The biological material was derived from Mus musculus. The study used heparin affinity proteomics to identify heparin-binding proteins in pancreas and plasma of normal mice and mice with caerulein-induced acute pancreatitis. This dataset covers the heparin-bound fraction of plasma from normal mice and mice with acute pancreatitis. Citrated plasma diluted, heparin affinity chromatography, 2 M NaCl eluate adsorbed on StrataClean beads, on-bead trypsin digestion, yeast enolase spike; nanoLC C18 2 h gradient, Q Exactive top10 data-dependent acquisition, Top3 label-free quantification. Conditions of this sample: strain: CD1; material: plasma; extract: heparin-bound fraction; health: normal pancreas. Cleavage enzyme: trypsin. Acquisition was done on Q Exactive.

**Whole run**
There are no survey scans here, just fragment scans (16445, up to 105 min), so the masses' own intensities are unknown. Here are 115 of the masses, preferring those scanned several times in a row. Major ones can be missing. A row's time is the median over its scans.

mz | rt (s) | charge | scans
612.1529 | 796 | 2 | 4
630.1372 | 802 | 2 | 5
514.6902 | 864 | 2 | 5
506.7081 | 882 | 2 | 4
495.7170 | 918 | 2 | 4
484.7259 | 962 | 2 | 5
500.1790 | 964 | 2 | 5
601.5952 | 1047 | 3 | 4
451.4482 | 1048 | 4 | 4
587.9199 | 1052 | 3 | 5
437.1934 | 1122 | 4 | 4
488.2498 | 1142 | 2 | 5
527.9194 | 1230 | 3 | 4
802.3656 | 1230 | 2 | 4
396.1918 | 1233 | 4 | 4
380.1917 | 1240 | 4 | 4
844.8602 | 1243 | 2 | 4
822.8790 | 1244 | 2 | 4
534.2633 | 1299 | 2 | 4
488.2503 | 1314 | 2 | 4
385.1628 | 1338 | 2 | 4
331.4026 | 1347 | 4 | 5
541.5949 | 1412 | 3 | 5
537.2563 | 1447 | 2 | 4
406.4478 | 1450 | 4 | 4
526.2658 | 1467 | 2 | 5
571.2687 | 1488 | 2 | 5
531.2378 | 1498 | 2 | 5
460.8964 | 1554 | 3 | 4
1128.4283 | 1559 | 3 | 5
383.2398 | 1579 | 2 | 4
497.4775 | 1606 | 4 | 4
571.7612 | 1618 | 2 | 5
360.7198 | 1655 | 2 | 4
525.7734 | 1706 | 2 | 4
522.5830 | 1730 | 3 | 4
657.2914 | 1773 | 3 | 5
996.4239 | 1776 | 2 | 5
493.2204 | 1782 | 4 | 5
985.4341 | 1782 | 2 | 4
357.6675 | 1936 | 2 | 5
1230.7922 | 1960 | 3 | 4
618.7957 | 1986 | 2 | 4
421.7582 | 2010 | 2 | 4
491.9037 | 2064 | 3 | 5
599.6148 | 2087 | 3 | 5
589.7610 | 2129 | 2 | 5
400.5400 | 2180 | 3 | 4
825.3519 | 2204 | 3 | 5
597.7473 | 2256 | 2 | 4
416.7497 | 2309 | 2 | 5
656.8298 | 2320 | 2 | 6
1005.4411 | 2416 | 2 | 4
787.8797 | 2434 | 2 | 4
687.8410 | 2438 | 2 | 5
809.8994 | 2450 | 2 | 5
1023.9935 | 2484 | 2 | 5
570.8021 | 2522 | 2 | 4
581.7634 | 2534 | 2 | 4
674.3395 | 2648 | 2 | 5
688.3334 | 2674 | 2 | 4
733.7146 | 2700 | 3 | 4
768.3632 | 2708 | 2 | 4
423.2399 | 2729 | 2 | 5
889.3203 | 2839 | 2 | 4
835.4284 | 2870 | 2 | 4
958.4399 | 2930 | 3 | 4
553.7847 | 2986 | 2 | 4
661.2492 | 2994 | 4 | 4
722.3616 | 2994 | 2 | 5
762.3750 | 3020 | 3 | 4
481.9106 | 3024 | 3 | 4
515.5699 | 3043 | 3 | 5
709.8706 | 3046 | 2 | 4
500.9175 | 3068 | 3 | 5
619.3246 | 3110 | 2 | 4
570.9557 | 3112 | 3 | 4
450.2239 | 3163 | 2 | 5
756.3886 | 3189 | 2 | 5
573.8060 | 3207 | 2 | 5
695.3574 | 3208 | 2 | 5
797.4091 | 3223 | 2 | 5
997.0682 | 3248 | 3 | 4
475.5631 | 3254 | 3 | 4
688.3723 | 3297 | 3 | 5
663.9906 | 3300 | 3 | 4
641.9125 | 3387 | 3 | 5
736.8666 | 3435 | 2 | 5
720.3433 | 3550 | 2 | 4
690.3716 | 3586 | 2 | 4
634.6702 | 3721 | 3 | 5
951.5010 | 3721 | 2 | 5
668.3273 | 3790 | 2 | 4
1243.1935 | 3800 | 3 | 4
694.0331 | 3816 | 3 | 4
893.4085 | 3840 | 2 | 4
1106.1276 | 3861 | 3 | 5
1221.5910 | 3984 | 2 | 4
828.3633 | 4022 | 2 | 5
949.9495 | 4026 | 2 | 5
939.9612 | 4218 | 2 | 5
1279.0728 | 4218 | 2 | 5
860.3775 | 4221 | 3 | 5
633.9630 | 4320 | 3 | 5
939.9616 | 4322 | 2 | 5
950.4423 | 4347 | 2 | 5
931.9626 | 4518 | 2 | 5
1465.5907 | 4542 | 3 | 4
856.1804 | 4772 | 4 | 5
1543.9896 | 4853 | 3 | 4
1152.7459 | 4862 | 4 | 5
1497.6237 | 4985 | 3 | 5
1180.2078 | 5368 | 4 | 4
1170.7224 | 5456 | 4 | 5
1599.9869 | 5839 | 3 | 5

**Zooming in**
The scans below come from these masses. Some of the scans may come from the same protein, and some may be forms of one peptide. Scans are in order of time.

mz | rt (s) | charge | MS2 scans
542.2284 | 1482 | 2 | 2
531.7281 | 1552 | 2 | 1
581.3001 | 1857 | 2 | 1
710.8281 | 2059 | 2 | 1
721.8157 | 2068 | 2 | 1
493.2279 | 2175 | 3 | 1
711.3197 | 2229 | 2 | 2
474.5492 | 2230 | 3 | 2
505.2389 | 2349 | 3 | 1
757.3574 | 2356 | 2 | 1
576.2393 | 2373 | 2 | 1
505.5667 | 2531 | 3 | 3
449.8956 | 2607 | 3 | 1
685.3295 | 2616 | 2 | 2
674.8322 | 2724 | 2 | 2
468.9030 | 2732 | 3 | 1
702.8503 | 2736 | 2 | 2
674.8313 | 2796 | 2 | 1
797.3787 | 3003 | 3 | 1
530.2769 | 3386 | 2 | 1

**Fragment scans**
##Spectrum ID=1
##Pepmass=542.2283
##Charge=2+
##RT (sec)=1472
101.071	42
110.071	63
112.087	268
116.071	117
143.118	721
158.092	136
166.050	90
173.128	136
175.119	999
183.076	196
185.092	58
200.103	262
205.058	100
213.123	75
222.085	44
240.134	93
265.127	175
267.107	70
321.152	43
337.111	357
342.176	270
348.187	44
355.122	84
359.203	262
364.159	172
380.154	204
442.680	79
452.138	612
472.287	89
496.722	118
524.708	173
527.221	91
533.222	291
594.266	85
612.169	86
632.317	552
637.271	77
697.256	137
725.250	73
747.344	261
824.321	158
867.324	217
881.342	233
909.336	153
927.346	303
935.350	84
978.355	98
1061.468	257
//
Putative peptide: AQDDC[+57.0215]LPSR plus a sodium ion in place of a proton (+21.982 Da), site not determined (90%)
Peaks accounted for: 175.119 [y1], 452.138 [b4], 632.317 [y5], 337.111 [b3], 533.222 [precursor-H2O(2+)], 342.176 [y3-NH3], 112.087 [Imm-R-NH3], 200.103 [b2], 359.203 [y3], 747.344 [y6], 881.342 [a8], 867.324 [y7-NH3], 183.076 [b2-NH3], 909.336 [b8], 697.256 [a6], 158.092 [y1-NH3], 472.287 [y4], 612.169 [b5], 442.680 [y7(2+)], 725.250 [b6], 185.092 [internal-PS], 101.071 [Imm-Q]

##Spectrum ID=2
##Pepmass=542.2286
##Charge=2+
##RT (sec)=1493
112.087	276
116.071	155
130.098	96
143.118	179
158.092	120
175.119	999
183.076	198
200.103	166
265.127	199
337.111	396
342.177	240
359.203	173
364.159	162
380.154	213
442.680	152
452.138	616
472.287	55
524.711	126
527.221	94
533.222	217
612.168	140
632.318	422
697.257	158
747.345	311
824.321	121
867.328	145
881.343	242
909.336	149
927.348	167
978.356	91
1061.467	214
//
Same precursor as scan 1 and at about the same time. Recurring here: that scan's b5, b8, y1, y3, y4, y5, y6 and y7(2+).
Putative peptide: AQDDC[+57.0215]LPSR with a sodium ion in place of a proton (+21.982 Da) (unlocalised) (90%)
Peaks accounted for: 175.119 [y1], 452.138 [b4], 632.318 [y5], 337.111 [b3], 747.345 [y6], 112.087 [Imm-R-NH3], 881.343 [a8], 342.177 [y3-NH3], 533.222 [precursor-H2O(2+)], 183.076 [b2-NH3], 359.203 [y3], 200.103 [b2], 442.680 [y7(2+)], 909.336 [b8], 867.328 [y7-NH3], 612.168 [b5], 158.092 [y1-NH3], 472.287 [y4]

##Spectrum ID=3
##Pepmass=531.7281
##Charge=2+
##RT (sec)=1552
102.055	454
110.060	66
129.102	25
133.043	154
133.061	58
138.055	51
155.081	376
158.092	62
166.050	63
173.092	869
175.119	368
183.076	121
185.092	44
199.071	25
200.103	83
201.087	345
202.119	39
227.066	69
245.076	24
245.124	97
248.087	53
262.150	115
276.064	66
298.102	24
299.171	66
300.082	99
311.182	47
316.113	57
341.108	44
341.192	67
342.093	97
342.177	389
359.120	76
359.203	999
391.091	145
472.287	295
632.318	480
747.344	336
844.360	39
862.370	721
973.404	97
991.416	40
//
Relative to scan 1, this peptide measures about 21.00 Da lighter. Recurring here: scan 1's y1, y3, y4, y5 and y6. Moved by the same mass: scan 1's b3 to 316.113.
Putative peptide: AQ[+0.9840]DDC[+57.0215]LPSR (99%)
Peaks accounted for: 359.203 [y3], 173.092 [a2], 862.370 [y7], 632.318 [y5], 342.177 [y3-NH3], 175.119 [y1], 201.087 [b2], 747.344 [y6], 472.287 [y4], 133.043 [Imm-C(cam)], 391.091 [internal-DDC[+57.0215]], 183.076 [b2-H2O], 262.150 [y2], 973.404 [y8-H2O], 245.124 [y2-NH3], 341.192 [y3-H2O], 276.064 [internal-DC[+57.0215]], 158.092 [y1-NH3], 316.113 [b3], 185.092 [internal-PS], 991.416 [y8], 844.360 [y7-H2O], 245.076 [internal-Q[+0.9840]D], 298.102 [b3-H2O]

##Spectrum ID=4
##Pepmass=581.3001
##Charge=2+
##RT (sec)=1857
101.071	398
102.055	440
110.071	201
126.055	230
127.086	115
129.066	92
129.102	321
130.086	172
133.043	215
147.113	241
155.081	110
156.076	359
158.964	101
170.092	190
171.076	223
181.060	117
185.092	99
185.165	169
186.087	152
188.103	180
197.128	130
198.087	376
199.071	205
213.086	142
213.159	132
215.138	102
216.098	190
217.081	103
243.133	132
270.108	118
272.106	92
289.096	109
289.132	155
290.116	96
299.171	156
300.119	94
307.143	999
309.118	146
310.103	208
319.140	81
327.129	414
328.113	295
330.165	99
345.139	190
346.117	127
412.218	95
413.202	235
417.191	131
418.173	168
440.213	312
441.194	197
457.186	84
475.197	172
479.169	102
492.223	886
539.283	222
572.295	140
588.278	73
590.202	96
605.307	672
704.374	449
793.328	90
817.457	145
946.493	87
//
Putative peptide: QSEIVIGQC[+57.0215]K (99%)
Peaks accounted for: 307.143 [y2], 492.223 [y4], 605.307 [y5], 704.374 [y6], 102.055 [Imm-E], 327.129 [b3-H2O], 101.071 [a1], 198.087 [b2-H2O], 129.102 [y1-H2O], 440.213 [b4-H2O], 328.113 [b3-NH3], 147.113 [y1], 539.283 [b5-H2O], 133.043 [Imm-C(cam)], 199.071 [b2-NH3], 441.194 [b4-NH3], 216.098 [b2], 345.139 [b3], 188.103 [a2], 130.086 [y1-NH3], 475.197 [y4-NH3], 185.165 [internal-IV-CO], 418.173 [y3-NH3], 299.171 [internal-IGQ], 289.132 [y2-H2O], 186.087 [internal-GQ], 817.457 [y7], 572.295 [precursor-H2O(2+)], 213.159 [internal-IV], 243.133 [internal-EI], 417.191 [y3-H2O], 346.117 [internal-GQC[+57.0215]], 289.096 [internal-QC[+57.0215]], 217.081 [internal-SE], 215.138 [internal-EI-CO], 330.165 [internal-SEI], 290.116 [y2-NH3], 946.493 [y8], 588.278 [y5-NH3]

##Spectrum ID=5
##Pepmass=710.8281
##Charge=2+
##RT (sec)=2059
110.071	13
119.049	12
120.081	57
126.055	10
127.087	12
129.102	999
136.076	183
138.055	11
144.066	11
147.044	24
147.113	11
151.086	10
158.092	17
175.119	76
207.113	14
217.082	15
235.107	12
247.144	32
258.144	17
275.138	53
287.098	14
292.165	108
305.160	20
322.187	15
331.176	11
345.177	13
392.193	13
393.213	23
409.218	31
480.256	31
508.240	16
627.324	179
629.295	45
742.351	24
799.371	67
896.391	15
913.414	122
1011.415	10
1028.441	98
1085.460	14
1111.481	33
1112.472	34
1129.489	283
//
Putative peptide: YKTDNGDFASFR (99%)
Peaks accounted for: 1129.489 [y10], 136.076 [Imm-Y], 627.324 [y5], 913.414 [y8], 292.165 [b2], 1028.441 [y9], 175.119 [y1], 799.371 [y7], 120.081 [Imm-F], 275.138 [b2-NH3], 629.295 [y11(2+)], 1112.472 [y10-NH3], 1111.481 [y10-H2O], 409.218 [y3], 480.256 [y4], 742.351 [y6], 393.213 [b3], 305.160 [y2-NH3], 158.092 [y1-NH3], 508.240 [b4], 896.391 [y8-NH3], 322.187 [y2], 217.082 [internal-TD], 287.098 [internal-DNG], 207.113 [internal-SF-CO], 392.193 [y3-NH3], 345.177 [internal-KTD], 235.107 [internal-SF], 1011.415 [y9-NH3]

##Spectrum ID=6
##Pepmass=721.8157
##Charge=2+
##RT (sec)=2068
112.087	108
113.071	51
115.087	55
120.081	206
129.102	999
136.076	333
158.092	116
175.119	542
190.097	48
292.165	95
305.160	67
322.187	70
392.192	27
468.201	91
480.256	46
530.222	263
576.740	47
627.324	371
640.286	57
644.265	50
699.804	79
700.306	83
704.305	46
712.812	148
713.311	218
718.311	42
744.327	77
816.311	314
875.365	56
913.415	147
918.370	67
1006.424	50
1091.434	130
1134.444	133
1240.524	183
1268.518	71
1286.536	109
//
Relative to scan 5, this peptide measures about 21.98 Da heavier. The peaks in common include that scan's b2, y1, y2, y4, y5 and y8. Shifted by that mass, divided by the ion's charge: scan 5's b4 to 530.222, y11(2+) to 640.286.
Putative peptide: YKTDNGDFASFR plus a sodium ion in place of a proton (+21.982 Da), site not determined (90%)
Peaks accounted for: 175.119 [y1], 627.324 [y5], 136.076 [Imm-Y], 816.311 [b7], 530.222 [b4], 713.311 [precursor-NH3(2+)], 120.081 [Imm-F], 1240.524 [a11], 712.812 [precursor-H2O(2+)], 913.415 [y8], 1134.444 [y10-NH3], 158.092 [y1-NH3], 112.087 [Imm-R-NH3], 292.165 [b2], 1268.518 [b11], 322.187 [y2], 305.160 [y2-NH3], 640.286 [y11(2+)], 644.265 [b5], 480.256 [y4], 392.192 [y3-NH3]

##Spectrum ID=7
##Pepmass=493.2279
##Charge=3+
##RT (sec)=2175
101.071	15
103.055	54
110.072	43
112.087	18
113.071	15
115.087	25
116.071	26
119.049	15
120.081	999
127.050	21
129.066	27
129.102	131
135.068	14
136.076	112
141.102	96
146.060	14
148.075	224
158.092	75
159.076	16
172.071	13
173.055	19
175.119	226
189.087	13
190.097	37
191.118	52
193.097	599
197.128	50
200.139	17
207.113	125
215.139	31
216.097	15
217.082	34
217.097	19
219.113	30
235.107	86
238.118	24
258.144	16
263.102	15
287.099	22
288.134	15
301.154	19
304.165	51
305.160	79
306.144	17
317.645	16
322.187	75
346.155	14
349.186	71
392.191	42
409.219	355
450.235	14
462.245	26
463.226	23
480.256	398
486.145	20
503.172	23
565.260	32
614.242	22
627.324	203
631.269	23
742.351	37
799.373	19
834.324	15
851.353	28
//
Against scan 5, this peptide measures about 57.02 Da heavier. Recurring here: scan 5's y1, y2, y3, y4, y5, y6 and y7. Shifted by that mass: scan 5's b2 to 349.186, b3 to 450.235, b4 to 565.260.
Putative peptide: [+57.0215]-YKTDNGDFASFR (70%) or YK[+57.0215]TDNGDFASFR (5%)
The fragments leave the site open.
Peaks accounted for, taking the likeliest candidate: 120.081 [Imm-F], 193.097 [a1], 480.256 [y4], 409.219 [y3], 175.119 [y1], 627.324 [y5], 207.113 [internal-SF-CO], 136.076 [Imm-Y], 235.107 [internal-SF], 305.160 [y2-NH3], 158.092 [y1-NH3], 322.187 [y2], 349.186 [b2], 191.118 [internal-FA-CO], 392.191 [y3-NH3], 742.351 [y6], 217.082 [internal-TD], 565.260 [b4], 219.113 [internal-FA], 851.353 [b7], 462.245 [y4-H2O], 463.226 [y4-NH3], 287.099 [internal-DNG], 799.373 [y7], 173.055 [internal-GD], 217.097 [internal-SF-H2O], 112.087 [Imm-R-NH3], 306.144 [internal-FAS], 159.076 [internal-AS], 288.134 [internal-FAS-H2O], 834.324 [b7-NH3], 263.102 [internal-DF], 450.235 [b3], 172.071 [internal-NG], 189.087 [internal-TD-CO]

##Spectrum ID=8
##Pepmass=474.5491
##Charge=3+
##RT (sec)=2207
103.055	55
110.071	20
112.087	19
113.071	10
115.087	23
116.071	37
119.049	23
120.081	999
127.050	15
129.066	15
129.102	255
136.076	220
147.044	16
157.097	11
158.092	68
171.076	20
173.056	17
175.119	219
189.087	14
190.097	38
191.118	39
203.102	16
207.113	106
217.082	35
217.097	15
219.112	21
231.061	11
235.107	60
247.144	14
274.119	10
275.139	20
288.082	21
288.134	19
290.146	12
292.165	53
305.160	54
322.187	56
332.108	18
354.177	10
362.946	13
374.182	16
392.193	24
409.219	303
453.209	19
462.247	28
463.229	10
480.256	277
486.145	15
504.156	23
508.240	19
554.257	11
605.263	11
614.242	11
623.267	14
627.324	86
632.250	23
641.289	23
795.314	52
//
Against scan 5, the neutral mass is about 0.98 Da heavier. Shared peaks include that scan's b2, b4, y1, y2, y3, y4 and y5.
Putative peptide: YKTDN[+0.9840]GDFASFR (98%)
Peaks accounted for: 120.081 [Imm-F], 409.219 [y3], 480.256 [y4], 136.076 [Imm-Y], 175.119 [y1], 207.113 [internal-SF-CO], 627.324 [y5], 158.092 [y1-NH3], 235.107 [internal-SF], 322.187 [y2], 305.160 [y2-NH3], 292.165 [b2], 795.314 [b7], 191.118 [internal-FA-CO], 217.082 [internal-TD], 462.247 [y4-H2O], 392.193 [y3-NH3], 219.112 [internal-FA], 288.082 [internal-DN[+0.9840]G], 275.139 [b2-NH3], 112.087 [Imm-R-NH3], 508.240 [b4], 332.108 [internal-TDN[+0.9840]], 173.056 [internal-N[+0.9840]G], 217.097 [internal-SF-H2O], 189.087 [internal-TD-CO], 623.267 [b5], 231.061 [internal-DN[+0.9840]], 463.229 [y4-NH3]

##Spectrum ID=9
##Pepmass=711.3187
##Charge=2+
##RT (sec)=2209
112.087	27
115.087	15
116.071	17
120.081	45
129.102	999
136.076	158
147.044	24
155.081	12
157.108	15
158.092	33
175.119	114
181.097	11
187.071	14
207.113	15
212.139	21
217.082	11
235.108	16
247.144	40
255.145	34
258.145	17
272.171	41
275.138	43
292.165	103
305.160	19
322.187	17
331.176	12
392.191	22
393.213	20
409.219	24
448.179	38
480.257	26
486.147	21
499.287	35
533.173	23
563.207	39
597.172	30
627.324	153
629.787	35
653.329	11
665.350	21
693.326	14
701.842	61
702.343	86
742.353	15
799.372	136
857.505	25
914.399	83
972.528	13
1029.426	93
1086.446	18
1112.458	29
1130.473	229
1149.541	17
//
Same neutral mass as scan 8, at another charge and at about the same time. The peaks in common include scan 8's b2, y1, y2, y3, y4 and y5.
Putative peptide: YKTDN[+0.9840]GDFASFR (99%)
Peaks accounted for: 1130.473 [y10], 136.076 [Imm-Y], 627.324 [y5], 799.372 [y7], 175.119 [y1], 292.165 [b2], 1029.426 [y9], 914.399 [y8], 120.081 [Imm-F], 275.138 [b2-NH3], 629.787 [y11(2+)], 158.092 [y1-NH3], 1112.458 [y10-H2O], 112.087 [Imm-R-NH3], 480.257 [y4], 409.219 [y3], 392.191 [y3-NH3], 393.213 [b3], 305.160 [y2-NH3], 322.187 [y2], 235.108 [internal-SF], 742.353 [y6], 157.108 [y1-H2O], 207.113 [internal-SF-CO], 217.082 [internal-TD]

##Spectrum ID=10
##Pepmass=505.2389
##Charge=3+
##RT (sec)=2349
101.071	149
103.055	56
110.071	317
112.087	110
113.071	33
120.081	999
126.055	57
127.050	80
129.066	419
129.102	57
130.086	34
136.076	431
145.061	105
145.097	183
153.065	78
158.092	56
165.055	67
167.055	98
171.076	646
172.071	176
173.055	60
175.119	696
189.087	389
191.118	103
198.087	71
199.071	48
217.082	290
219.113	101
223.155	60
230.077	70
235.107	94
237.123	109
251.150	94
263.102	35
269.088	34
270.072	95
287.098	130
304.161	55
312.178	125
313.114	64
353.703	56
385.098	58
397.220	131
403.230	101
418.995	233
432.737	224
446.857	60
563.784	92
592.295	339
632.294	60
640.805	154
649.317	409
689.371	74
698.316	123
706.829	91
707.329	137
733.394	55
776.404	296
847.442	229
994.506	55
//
Putative peptide: TDNGDFASFRVER (99%)
Peaks accounted for: 120.081 [Imm-F], 175.119 [y1], 649.317 [y11(2+)], 189.087 [a2], 592.295 [y10(2+)], 776.404 [y6-NH3], 217.082 [b2], 847.442 [y7-NH3], 432.737 [y7(2+)], 172.071 [internal-NG], 640.805 [y11-NH3(2+)], 707.329 [y12(2+)+i], 397.220 [y6(2+)], 287.098 [internal-DNG], 698.316 [y12-NH3(2+)], 112.087 [Imm-R-NH3], 145.061 [internal-GD-CO], 191.118 [internal-FA-CO], 219.113 [internal-FA], 403.230 [y3], 235.107 [internal-SF], 563.784 [y9(2+)], 706.829 [y12(2+)], 689.371 [y5-NH3], 230.077 [internal-DN], 313.114 [b3-H2O], 173.055 [internal-GD], 353.703 [y5(2+)], 158.092 [y1-NH3], 994.506 [y8-NH3], 304.161 [y2], 199.071 [b2-H2O], 263.102 [internal-DF]

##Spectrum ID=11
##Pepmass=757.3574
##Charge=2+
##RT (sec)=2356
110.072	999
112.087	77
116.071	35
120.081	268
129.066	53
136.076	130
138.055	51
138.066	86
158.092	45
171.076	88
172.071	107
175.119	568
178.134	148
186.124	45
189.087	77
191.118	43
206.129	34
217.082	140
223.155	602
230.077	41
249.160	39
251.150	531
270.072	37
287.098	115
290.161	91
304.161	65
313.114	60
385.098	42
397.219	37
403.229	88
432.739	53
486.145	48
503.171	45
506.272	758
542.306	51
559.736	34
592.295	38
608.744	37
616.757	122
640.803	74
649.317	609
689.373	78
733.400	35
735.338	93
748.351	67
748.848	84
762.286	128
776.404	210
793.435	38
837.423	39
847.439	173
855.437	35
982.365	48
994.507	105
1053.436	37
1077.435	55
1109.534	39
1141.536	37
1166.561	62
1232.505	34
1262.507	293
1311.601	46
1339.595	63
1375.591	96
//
Same neutral mass as scan 10, at another charge and at about the same time. Shared peaks include scan 10's b2, y1, y2, y3, y6(2+), y7(2+), y10(2+) and y11(2+).
Putative peptide: TDNGDFASFRVER (99%)
Peaks accounted for: 506.272 [y8(2+)], 649.317 [y11(2+)], 175.119 [y1], 120.081 [Imm-F], 776.404 [y6-NH3], 847.439 [y7-NH3], 217.082 [b2], 287.098 [internal-DNG], 172.071 [internal-NG], 994.507 [y8-NH3], 403.229 [y3], 748.848 [precursor-NH3(2+)], 689.373 [y5-NH3], 189.087 [a2], 112.087 [Imm-R-NH3], 640.803 [y11-NH3(2+)], 748.351 [precursor-H2O(2+)], 304.161 [y2], 1339.595 [b12], 1166.561 [y10-NH3], 313.114 [b3-H2O], 432.739 [y7(2+)], 542.306 [y4-NH3], 486.145 [b5-NH3], 1311.601 [a12], 158.092 [y1-NH3], 503.171 [b5], 230.077 [internal-DN], 1109.534 [y9-NH3], 592.295 [y10(2+)], 793.435 [y6], 397.219 [y6(2+)]

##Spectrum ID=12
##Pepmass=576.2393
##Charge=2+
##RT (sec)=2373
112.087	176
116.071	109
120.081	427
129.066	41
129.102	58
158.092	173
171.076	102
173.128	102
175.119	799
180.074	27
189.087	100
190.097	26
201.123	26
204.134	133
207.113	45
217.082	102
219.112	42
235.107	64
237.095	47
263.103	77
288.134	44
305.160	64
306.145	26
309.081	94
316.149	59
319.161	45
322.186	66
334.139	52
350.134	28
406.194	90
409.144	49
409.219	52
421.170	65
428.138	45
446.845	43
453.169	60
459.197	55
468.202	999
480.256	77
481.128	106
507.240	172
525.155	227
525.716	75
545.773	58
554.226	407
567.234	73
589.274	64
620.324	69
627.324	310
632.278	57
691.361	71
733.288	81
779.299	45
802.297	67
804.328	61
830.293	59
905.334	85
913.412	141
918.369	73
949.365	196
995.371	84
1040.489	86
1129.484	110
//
Against scan 6, the neutral mass is about 291.15 Da lighter. The peaks in common include that scan's y1, y2, y4, y5 and y8. Moved by the same mass: that scan's b7 to 525.155 (b5 here).
Putative peptide: TDNGDFASFR plus a sodium ion in place of a proton (+21.982 Da), site not determined (90%)
Peaks accounted for: 175.119 [y1], 120.081 [Imm-F], 627.324 [y5], 525.155 [b5], 112.087 [Imm-R-NH3], 158.092 [y1-NH3], 913.412 [y8], 309.081 [internal-D[+21.9819]NG], 480.256 [y4], 525.716 [y9(2+)], 567.234 [precursor-H2O(2+)], 802.297 [a8], 322.186 [y2], 421.170 [internal-DFAS], 305.160 [y2-NH3], 830.293 [b8], 334.139 [internal-DFA], 409.219 [y3], 288.134 [internal-FAS-H2O], 306.145 [internal-FAS]

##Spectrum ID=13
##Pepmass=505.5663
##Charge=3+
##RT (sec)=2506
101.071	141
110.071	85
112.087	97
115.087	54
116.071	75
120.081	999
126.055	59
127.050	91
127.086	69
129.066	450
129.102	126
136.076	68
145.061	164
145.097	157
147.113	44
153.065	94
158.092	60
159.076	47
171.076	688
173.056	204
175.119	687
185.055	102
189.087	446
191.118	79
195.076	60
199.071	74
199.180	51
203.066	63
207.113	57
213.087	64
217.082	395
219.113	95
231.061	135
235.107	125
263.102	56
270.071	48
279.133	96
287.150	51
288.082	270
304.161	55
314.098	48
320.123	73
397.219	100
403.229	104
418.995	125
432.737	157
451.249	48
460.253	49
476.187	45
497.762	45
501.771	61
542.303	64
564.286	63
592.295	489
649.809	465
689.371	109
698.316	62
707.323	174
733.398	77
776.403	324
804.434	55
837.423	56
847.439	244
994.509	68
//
Against scan 11, this peptide measures about 0.98 Da heavier. Recurring here: that scan's b2, y1, y2, y3, y6(2+), y7(2+) and y10(2+). Moved by the same mass, divided by the ion's charge: scan 11's y11(2+) to 649.809.
Putative peptide: TDN[+0.9840]GDFASFRVER (99%)
Peaks accounted for: 120.081 [Imm-F], 175.119 [y1], 592.295 [y10(2+)], 649.809 [y11(2+)], 189.087 [a2], 217.082 [b2], 776.403 [y6-NH3], 288.082 [internal-DN[+0.9840]G], 847.439 [y7-NH3], 173.056 [internal-N[+0.9840]G], 707.323 [y12(2+)], 145.061 [internal-N[+0.9840]G-CO], 432.737 [y7(2+)], 231.061 [internal-DN[+0.9840]], 235.107 [internal-SF], 689.371 [y5-NH3], 403.229 [y3], 397.219 [y6(2+)], 112.087 [Imm-R-NH3], 219.113 [internal-FA], 191.118 [internal-FA-CO], 199.071 [b2-H2O], 320.123 [internal-GDF], 994.509 [y8-NH3], 542.303 [y4-NH3], 203.066 [internal-DN[+0.9840]-CO], 698.316 [y12-H2O(2+)], 158.092 [y1-NH3], 207.113 [internal-SF-CO], 263.102 [internal-DF], 304.161 [y2], 314.098 [b3-H2O], 159.076 [internal-AS], 497.762 [y8-NH3(2+)]

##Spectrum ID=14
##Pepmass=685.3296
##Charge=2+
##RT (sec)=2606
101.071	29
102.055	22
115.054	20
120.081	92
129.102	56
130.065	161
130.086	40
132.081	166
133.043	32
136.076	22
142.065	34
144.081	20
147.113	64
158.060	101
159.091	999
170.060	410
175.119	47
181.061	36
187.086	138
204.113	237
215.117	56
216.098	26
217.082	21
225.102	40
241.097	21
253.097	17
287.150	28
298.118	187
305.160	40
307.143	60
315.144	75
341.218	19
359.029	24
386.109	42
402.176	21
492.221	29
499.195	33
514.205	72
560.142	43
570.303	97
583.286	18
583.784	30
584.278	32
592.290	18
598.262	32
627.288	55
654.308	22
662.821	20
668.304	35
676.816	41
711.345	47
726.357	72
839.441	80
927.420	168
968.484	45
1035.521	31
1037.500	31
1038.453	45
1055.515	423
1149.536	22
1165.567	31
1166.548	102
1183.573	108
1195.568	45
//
Putative peptide: none found

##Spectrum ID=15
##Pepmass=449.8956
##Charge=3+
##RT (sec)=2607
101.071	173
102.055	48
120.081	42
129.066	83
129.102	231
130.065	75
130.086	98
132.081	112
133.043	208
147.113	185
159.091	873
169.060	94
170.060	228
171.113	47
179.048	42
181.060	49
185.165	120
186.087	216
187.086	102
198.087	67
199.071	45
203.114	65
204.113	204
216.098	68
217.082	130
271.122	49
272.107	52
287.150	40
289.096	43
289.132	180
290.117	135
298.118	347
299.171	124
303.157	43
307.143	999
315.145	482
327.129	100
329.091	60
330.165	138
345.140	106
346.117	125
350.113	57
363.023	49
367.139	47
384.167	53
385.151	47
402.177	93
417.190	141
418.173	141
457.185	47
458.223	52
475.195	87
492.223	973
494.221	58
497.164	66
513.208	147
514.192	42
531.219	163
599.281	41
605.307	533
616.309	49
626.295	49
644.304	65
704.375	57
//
Against scan 4, this peptide measures about 186.08 Da heavier. Recurring here: scan 4's y1, y2, y4, y5 and y6. Shifted by that mass: that scan's b2 to 402.177 (b3 here), b3 to 531.219 (b4 here).
Putative peptide: WQSEIVIGQC[+57.0215]K (99%)
Peaks accounted for: 307.143 [y2], 492.223 [y4], 159.091 [Imm-W], 605.307 [y5], 315.145 [b2], 298.118 [b2-NH3], 129.102 [y1-H2O], 186.087 [internal-GQ], 133.043 [Imm-C(cam)], 147.113 [y1], 289.132 [y2-H2O], 101.071 [Imm-Q], 531.219 [b4], 513.208 [b4-H2O], 418.173 [y3-NH3], 417.190 [y3-H2O], 330.165 [internal-SEI], 290.117 [y2-NH3], 217.082 [internal-SE], 346.117 [internal-GQC[+57.0215]], 299.171 [internal-IGQ], 345.140 [internal-QSE], 327.129 [internal-QSE-H2O], 130.086 [y1-NH3], 402.177 [b3], 475.195 [y4-NH3], 216.098 [internal-QS], 198.087 [internal-QS-H2O], 644.304 [b5], 704.375 [y6], 384.167 [b3-H2O], 458.223 [internal-QSEI], 626.295 [b5-H2O], 616.309 [a5], 102.055 [Imm-E], 385.151 [b3-NH3], 171.113 [internal-IG], 199.071 [internal-SE-H2O], 303.157 [y5(2+)], 289.096 [internal-QC[+57.0215]], 514.192 [b4-NH3], 287.150 [a2]

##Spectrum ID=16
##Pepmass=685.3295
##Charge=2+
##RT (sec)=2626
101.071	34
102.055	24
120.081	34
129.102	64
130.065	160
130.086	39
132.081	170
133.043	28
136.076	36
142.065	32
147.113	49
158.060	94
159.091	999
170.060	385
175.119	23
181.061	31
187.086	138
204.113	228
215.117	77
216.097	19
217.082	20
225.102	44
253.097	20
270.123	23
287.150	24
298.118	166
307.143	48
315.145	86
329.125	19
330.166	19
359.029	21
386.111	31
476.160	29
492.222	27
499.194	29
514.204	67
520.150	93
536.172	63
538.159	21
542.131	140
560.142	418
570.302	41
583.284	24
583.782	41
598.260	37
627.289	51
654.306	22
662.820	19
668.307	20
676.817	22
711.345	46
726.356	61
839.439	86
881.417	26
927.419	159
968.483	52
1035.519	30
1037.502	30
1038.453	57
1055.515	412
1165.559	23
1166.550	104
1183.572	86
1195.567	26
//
Putative peptide: not identified

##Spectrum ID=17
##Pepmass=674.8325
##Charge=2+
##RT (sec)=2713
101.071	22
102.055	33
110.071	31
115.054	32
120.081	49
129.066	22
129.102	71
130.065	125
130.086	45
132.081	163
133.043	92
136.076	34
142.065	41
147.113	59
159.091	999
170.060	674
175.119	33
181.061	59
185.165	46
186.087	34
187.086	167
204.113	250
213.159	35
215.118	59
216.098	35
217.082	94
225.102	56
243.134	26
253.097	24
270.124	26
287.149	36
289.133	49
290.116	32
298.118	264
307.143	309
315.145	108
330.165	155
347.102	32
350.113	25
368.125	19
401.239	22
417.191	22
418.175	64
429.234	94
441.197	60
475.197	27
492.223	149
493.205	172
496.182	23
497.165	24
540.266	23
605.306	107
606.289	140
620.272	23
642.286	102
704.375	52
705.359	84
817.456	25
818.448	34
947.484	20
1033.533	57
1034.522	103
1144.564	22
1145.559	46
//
Against scan 15, the neutral mass is about 0.99 Da heavier. The peaks in common include that scan's b2, y1 and y2. Shifted by that mass: scan 15's y4 to 493.205, y5 to 606.289, y6 to 705.359.
Putative peptide: WQSEIVIGQ[+0.9840]C[+57.0215]K (65%)
Peaks accounted for: 159.091 [Imm-W], 307.143 [y2], 298.118 [b2-NH3], 493.205 [y4], 330.165 [internal-SEI], 606.289 [y5], 315.145 [b2], 1034.522 [y9], 217.082 [internal-SE], 429.234 [internal-SEIV], 133.043 [Imm-C(cam)], 705.359 [y6], 129.102 [y1-H2O], 418.175 [y3-H2O], 147.113 [y1], 289.133 [y2-H2O], 185.165 [internal-IV-CO], 1145.559 [y10-NH3], 130.086 [y1-NH3], 287.149 [a2], 216.098 [internal-QS], 213.159 [internal-IV], 818.448 [y7], 102.055 [Imm-E], 290.116 [y2-NH3], 347.102 [internal-GQ[+0.9840]C[+57.0215]], 475.197 [y4-H2O], 243.134 [internal-EI], 101.071 [Imm-Q], 1144.564 [y10-H2O], 947.484 [y8]

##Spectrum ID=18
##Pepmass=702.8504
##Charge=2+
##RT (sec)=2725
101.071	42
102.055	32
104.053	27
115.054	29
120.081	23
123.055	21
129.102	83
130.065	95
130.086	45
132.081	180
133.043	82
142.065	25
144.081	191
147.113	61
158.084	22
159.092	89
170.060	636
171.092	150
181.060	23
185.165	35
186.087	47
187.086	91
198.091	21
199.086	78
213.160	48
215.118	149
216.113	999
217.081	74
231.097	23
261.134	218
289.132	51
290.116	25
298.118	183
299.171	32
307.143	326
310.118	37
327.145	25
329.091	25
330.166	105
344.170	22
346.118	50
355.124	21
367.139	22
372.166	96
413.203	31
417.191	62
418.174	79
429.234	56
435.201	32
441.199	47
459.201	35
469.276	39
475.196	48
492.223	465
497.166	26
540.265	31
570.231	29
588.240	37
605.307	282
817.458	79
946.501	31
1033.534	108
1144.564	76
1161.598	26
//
Compared with scan 15, this peptide measures about 57.02 Da heavier. Recurring here: that scan's y1, y2, y4 and y5. Moved by the same mass: scan 15's b2 to 372.166, b3 to 459.201, b4 to 588.240.
Putative peptide: [+57.0215]-WQSEIVIGQC[+57.0215]K (90%)
Peaks accounted for: 216.113 [a1], 492.223 [y4], 307.143 [y2], 605.307 [y5], 1033.534 [y9], 330.166 [internal-SEI], 372.166 [b2], 159.092 [Imm-W], 129.102 [y1-H2O], 133.043 [Imm-C(cam)], 817.458 [y7], 418.174 [y3-NH3], 1144.564 [y10-NH3], 217.081 [internal-SE], 417.191 [y3-H2O], 147.113 [y1], 429.234 [internal-SEIV], 289.132 [y2-H2O], 346.118 [internal-GQC[+57.0215]], 475.196 [y4-NH3], 213.160 [internal-IV], 186.087 [internal-GQ], 130.086 [y1-NH3], 101.071 [Imm-Q], 588.240 [b4], 459.201 [b3], 185.165 [internal-IV-CO], 435.201 [y3], 299.171 [internal-IGQ], 102.055 [Imm-E], 946.501 [y8], 570.231 [b4-H2O], 1161.598 [y10], 290.116 [y2-NH3], 344.170 [a2]

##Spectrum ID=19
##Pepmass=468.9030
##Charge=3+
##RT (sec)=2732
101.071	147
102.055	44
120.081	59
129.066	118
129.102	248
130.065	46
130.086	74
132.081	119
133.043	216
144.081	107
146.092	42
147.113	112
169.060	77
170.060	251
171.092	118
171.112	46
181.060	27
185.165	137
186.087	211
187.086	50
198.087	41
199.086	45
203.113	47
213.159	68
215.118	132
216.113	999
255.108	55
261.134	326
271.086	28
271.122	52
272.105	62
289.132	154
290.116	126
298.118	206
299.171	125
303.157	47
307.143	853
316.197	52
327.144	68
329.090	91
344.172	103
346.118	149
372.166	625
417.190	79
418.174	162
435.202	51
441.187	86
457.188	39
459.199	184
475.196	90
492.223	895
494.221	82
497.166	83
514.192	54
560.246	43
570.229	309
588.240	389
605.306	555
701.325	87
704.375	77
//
The same neutral mass as scan 18, at another charge and at about the same time. Shared peaks include scan 18's b2, b3, b4, y1, y2, y3, y4 and y5.
Putative peptide: [+57.0215]-WQSEIVIGQC[+57.0215]K (70%)
Peaks accounted for: 216.113 [a1], 492.223 [y4], 307.143 [y2], 372.166 [b2], 605.306 [y5], 588.240 [b4], 570.229 [b4-H2O], 129.102 [y1-H2O], 133.043 [Imm-C(cam)], 186.087 [internal-GQ], 459.199 [b3], 418.174 [y3-NH3], 289.132 [y2-H2O], 346.118 [internal-GQC[+57.0215]], 101.071 [Imm-Q], 185.165 [internal-IV-CO], 290.116 [y2-NH3], 299.171 [internal-IGQ], 147.113 [y1], 344.172 [a2], 475.196 [y4-NH3], 701.325 [b5], 441.187 [b3-H2O], 417.190 [y3-H2O], 704.375 [y6], 130.086 [y1-NH3], 213.159 [internal-IV], 435.202 [y3], 303.157 [y5(2+)], 171.112 [internal-IG], 102.055 [Imm-E], 560.246 [a4]

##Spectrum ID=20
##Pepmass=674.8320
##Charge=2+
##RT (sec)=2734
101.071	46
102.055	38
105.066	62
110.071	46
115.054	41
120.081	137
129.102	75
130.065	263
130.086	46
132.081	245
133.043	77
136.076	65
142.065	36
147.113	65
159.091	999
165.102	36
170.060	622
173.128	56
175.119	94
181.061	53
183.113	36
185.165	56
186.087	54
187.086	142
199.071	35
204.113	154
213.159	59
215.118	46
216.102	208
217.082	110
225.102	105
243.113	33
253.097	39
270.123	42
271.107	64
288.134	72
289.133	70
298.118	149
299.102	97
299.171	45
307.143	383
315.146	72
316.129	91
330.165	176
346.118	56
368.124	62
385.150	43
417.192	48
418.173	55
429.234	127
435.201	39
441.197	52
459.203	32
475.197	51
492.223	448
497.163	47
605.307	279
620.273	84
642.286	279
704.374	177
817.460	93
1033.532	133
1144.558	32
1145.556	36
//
Compared with scan 15, this peptide measures about 0.98 Da heavier. Recurring here: scan 15's y1, y2, y4, y5 and y6. Shifted by that mass: scan 15's b2 to 316.129.
Putative peptide: WQ[+0.9840]SEIVIGQC[+57.0215]K (99%)
Peaks accounted for: 159.091 [Imm-W], 492.223 [y4], 307.143 [y2], 605.307 [y5], 704.374 [y6], 330.165 [internal-SEI], 298.118 [b2-H2O], 1033.532 [y9], 429.234 [internal-SEIV], 217.082 [internal-Q[+0.9840]S], 299.102 [b2-NH3], 817.460 [y7], 316.129 [b2], 133.043 [Imm-C(cam)], 129.102 [y1-H2O], 288.134 [a2], 289.133 [y2-H2O], 147.113 [y1], 213.159 [internal-IV], 346.118 [internal-GQC[+57.0215]], 185.165 [internal-IV-CO], 418.173 [y3-NH3], 186.087 [internal-GQ], 475.197 [y4-NH3], 417.192 [y3-H2O], 101.071 [Imm-Q], 130.086 [y1-NH3], 299.171 [internal-IGQ], 385.150 [b3-H2O], 435.201 [y3], 102.055 [Imm-E], 1145.556 [y10-NH3], 199.071 [internal-Q[+0.9840]S-H2O], 1144.558 [y10-H2O], 459.203 [internal-IGQC[+57.0215]]

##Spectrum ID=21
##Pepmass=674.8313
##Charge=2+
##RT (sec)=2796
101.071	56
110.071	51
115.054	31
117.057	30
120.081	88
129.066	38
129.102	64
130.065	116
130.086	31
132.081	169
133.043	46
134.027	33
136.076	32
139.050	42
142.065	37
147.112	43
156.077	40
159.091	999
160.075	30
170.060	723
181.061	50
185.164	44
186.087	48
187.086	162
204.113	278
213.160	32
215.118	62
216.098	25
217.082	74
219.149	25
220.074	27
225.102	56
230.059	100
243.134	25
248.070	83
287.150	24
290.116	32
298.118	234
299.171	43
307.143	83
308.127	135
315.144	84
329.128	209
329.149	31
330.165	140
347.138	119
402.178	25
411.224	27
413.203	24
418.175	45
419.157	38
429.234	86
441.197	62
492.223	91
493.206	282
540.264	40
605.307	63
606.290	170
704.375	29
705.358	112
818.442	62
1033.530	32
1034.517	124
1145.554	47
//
Relative to scan 15, the neutral mass is about 0.98 Da heavier. The peaks in common include that scan's b2, b3, y1 and y2. Moved by the same mass: that scan's y4 to 493.206, y5 to 606.290, y6 to 705.358.
Putative peptide: WQSEIVIGQ[+0.9840]C[+57.0215]K (95%)
Peaks accounted for: 159.091 [Imm-W], 493.206 [y4], 298.118 [b2-NH3], 606.290 [y5], 330.165 [internal-SEI], 1034.517 [y9], 705.358 [y6], 429.234 [internal-SEIV], 315.144 [b2], 307.143 [y2], 129.102 [y1-H2O], 818.442 [y7], 101.071 [Imm-Q], 1145.554 [y10-NH3], 133.043 [Imm-C(cam)], 418.175 [y3-H2O], 147.112 [y1], 419.157 [y3-NH3], 290.116 [y2-NH3], 130.086 [y1-NH3], 402.178 [b3], 287.150 [a2]

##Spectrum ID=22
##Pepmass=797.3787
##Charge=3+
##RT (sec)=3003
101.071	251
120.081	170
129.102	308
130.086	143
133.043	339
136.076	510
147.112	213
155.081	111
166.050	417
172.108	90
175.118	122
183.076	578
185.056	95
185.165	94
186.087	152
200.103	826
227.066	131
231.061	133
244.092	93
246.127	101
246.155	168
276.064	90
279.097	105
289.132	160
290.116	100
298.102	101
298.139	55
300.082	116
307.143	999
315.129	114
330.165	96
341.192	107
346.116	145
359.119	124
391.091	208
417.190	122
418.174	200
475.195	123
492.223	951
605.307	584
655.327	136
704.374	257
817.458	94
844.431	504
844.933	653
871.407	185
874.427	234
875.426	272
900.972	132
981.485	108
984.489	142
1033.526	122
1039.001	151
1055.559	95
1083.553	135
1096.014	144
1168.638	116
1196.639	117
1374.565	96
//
Compared with scan 18, this peptide measures about 985.43 Da heavier. Recurring here: that scan's y1, y2, y4, y5, y7 and y9.
Putative peptide: AQDDC[+57.0215]LPSRWQSEIVIGQC[+57.0215]K (99%)
Peaks accounted for: 307.143 [y2], 492.223 [y4], 200.103 [b2], 844.933 [y14(2+)+i], 605.307 [y5], 183.076 [b2-NH3], 844.431 [y14(2+)], 133.043 [Imm-C(cam)], 129.102 [y1-H2O], 704.374 [y6], 101.071 [Imm-Q], 147.112 [y1], 391.091 [internal-DDC[+57.0215]], 418.174 [y3-NH3], 289.132 [y2-H2O], 186.087 [internal-GQ], 346.116 [internal-GQC[+57.0215]], 1096.014 [y18(2+)], 130.086 [y1-NH3], 655.327 [internal-PSRWQ], 231.061 [internal-DD], 900.972 [y15(2+)], 359.119 [internal-QDD], 475.195 [y4-NH3], 1033.526 [y9], 417.190 [y3-H2O], 315.129 [b3], 341.192 [internal-PSR], 298.102 [b3-NH3], 290.116 [y2-NH3], 330.165 [internal-SEI], 817.458 [y7], 244.092 [internal-QD], 172.108 [a2], 276.064 [internal-DC[+57.0215]]

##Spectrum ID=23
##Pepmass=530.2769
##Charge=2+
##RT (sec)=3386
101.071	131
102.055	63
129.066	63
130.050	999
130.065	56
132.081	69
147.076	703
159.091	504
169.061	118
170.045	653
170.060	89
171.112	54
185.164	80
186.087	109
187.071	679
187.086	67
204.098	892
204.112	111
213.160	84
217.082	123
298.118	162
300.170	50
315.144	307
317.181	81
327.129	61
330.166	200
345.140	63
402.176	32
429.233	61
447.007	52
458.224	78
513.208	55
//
Relative to scan 15, the neutral mass is about 288.13 Da lighter. Shared peaks include scan 15's b2 and b3. Shifted by that mass: that scan's y4 to 204.098 (y2 here), y5 to 317.181 (y3 here).
Putative peptide: WQSEIVIGQ (99%)
Peaks accounted for: 130.050 [y1-NH3], 204.098 [y2], 147.076 [y1], 187.071 [y2-NH3], 159.091 [Imm-W], 315.144 [b2], 330.166 [internal-SEI], 298.118 [b2-NH3], 101.071 [Imm-Q], 217.082 [internal-SE], 186.087 [y2-H2O], 213.160 [internal-IV], 317.181 [y3], 185.164 [internal-IV-CO], 458.224 [internal-QSEI], 345.140 [internal-QSE], 129.066 [y1-H2O], 102.055 [Imm-E], 327.129 [internal-QSE-H2O], 429.233 [internal-SEIV], 513.208 [b4-H2O], 171.112 [internal-IG], 402.176 [b3]

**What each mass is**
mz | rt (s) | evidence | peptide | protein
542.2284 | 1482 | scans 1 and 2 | AQDDC[+57.0215]LPSR, carrying a sodium ion in place of a proton (+21.982 Da) at an undetermined site | Hrg
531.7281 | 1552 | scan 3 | AQ[+0.9840]DDC[+57.0215]LPSR | Hrg
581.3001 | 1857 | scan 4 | QSEIVIGQC[+57.0215]K | Hrg
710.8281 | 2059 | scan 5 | YKTDNGDFASFR | Hrg
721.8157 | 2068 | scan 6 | YKTDNGDFASFR and a sodium ion in place of a proton (+21.982 Da), position not fixed by the fragments | Hrg
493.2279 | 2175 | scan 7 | [+57.0215]-YKTDNGDFASFR (uncertain) | Hrg, if the peptide is right
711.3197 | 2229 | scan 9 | YKTDN[+0.9840]GDFASFR | Hrg
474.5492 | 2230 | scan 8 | YKTDN[+0.9840]GDFASFR | Hrg
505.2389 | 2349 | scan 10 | TDNGDFASFRVER | Hrg
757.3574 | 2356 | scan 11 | TDNGDFASFRVER | Hrg
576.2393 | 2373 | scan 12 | TDNGDFASFR and a sodium ion in place of a proton (+21.982 Da), position not fixed by the fragments | Hrg
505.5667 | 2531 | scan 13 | TDN[+0.9840]GDFASFRVER | Hrg
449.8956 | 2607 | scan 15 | WQSEIVIGQC[+57.0215]K | Hrg
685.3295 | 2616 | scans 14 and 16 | unassigned | -
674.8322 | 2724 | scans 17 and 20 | WQ[+0.9840]SEIVIGQC[+57.0215]K | Hrg
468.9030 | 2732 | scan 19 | [+57.0215]-WQSEIVIGQC[+57.0215]K (uncertain) | Hrg, if the peptide is right
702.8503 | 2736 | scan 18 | [+57.0215]-WQSEIVIGQC[+57.0215]K | Hrg
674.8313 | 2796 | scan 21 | WQSEIVIGQ[+0.9840]C[+57.0215]K | Hrg
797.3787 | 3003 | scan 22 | AQDDC[+57.0215]LPSRWQSEIVIGQC[+57.0215]K | Hrg
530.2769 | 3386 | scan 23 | WQSEIVIGQ | Hrg

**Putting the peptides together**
- Scans 1, 2, 3, 4, 5, 6, 8, 9, 10, 11, 12, 13, 15, 18, 20, 21, 22 and 23: 8 peptides of Histidine-rich glycoprotein (Hrg, Q9ESB3). These scans cover residues 85-104 and 163-177 of its 525 residues. Scans 7, 17 and 19 may belong here too.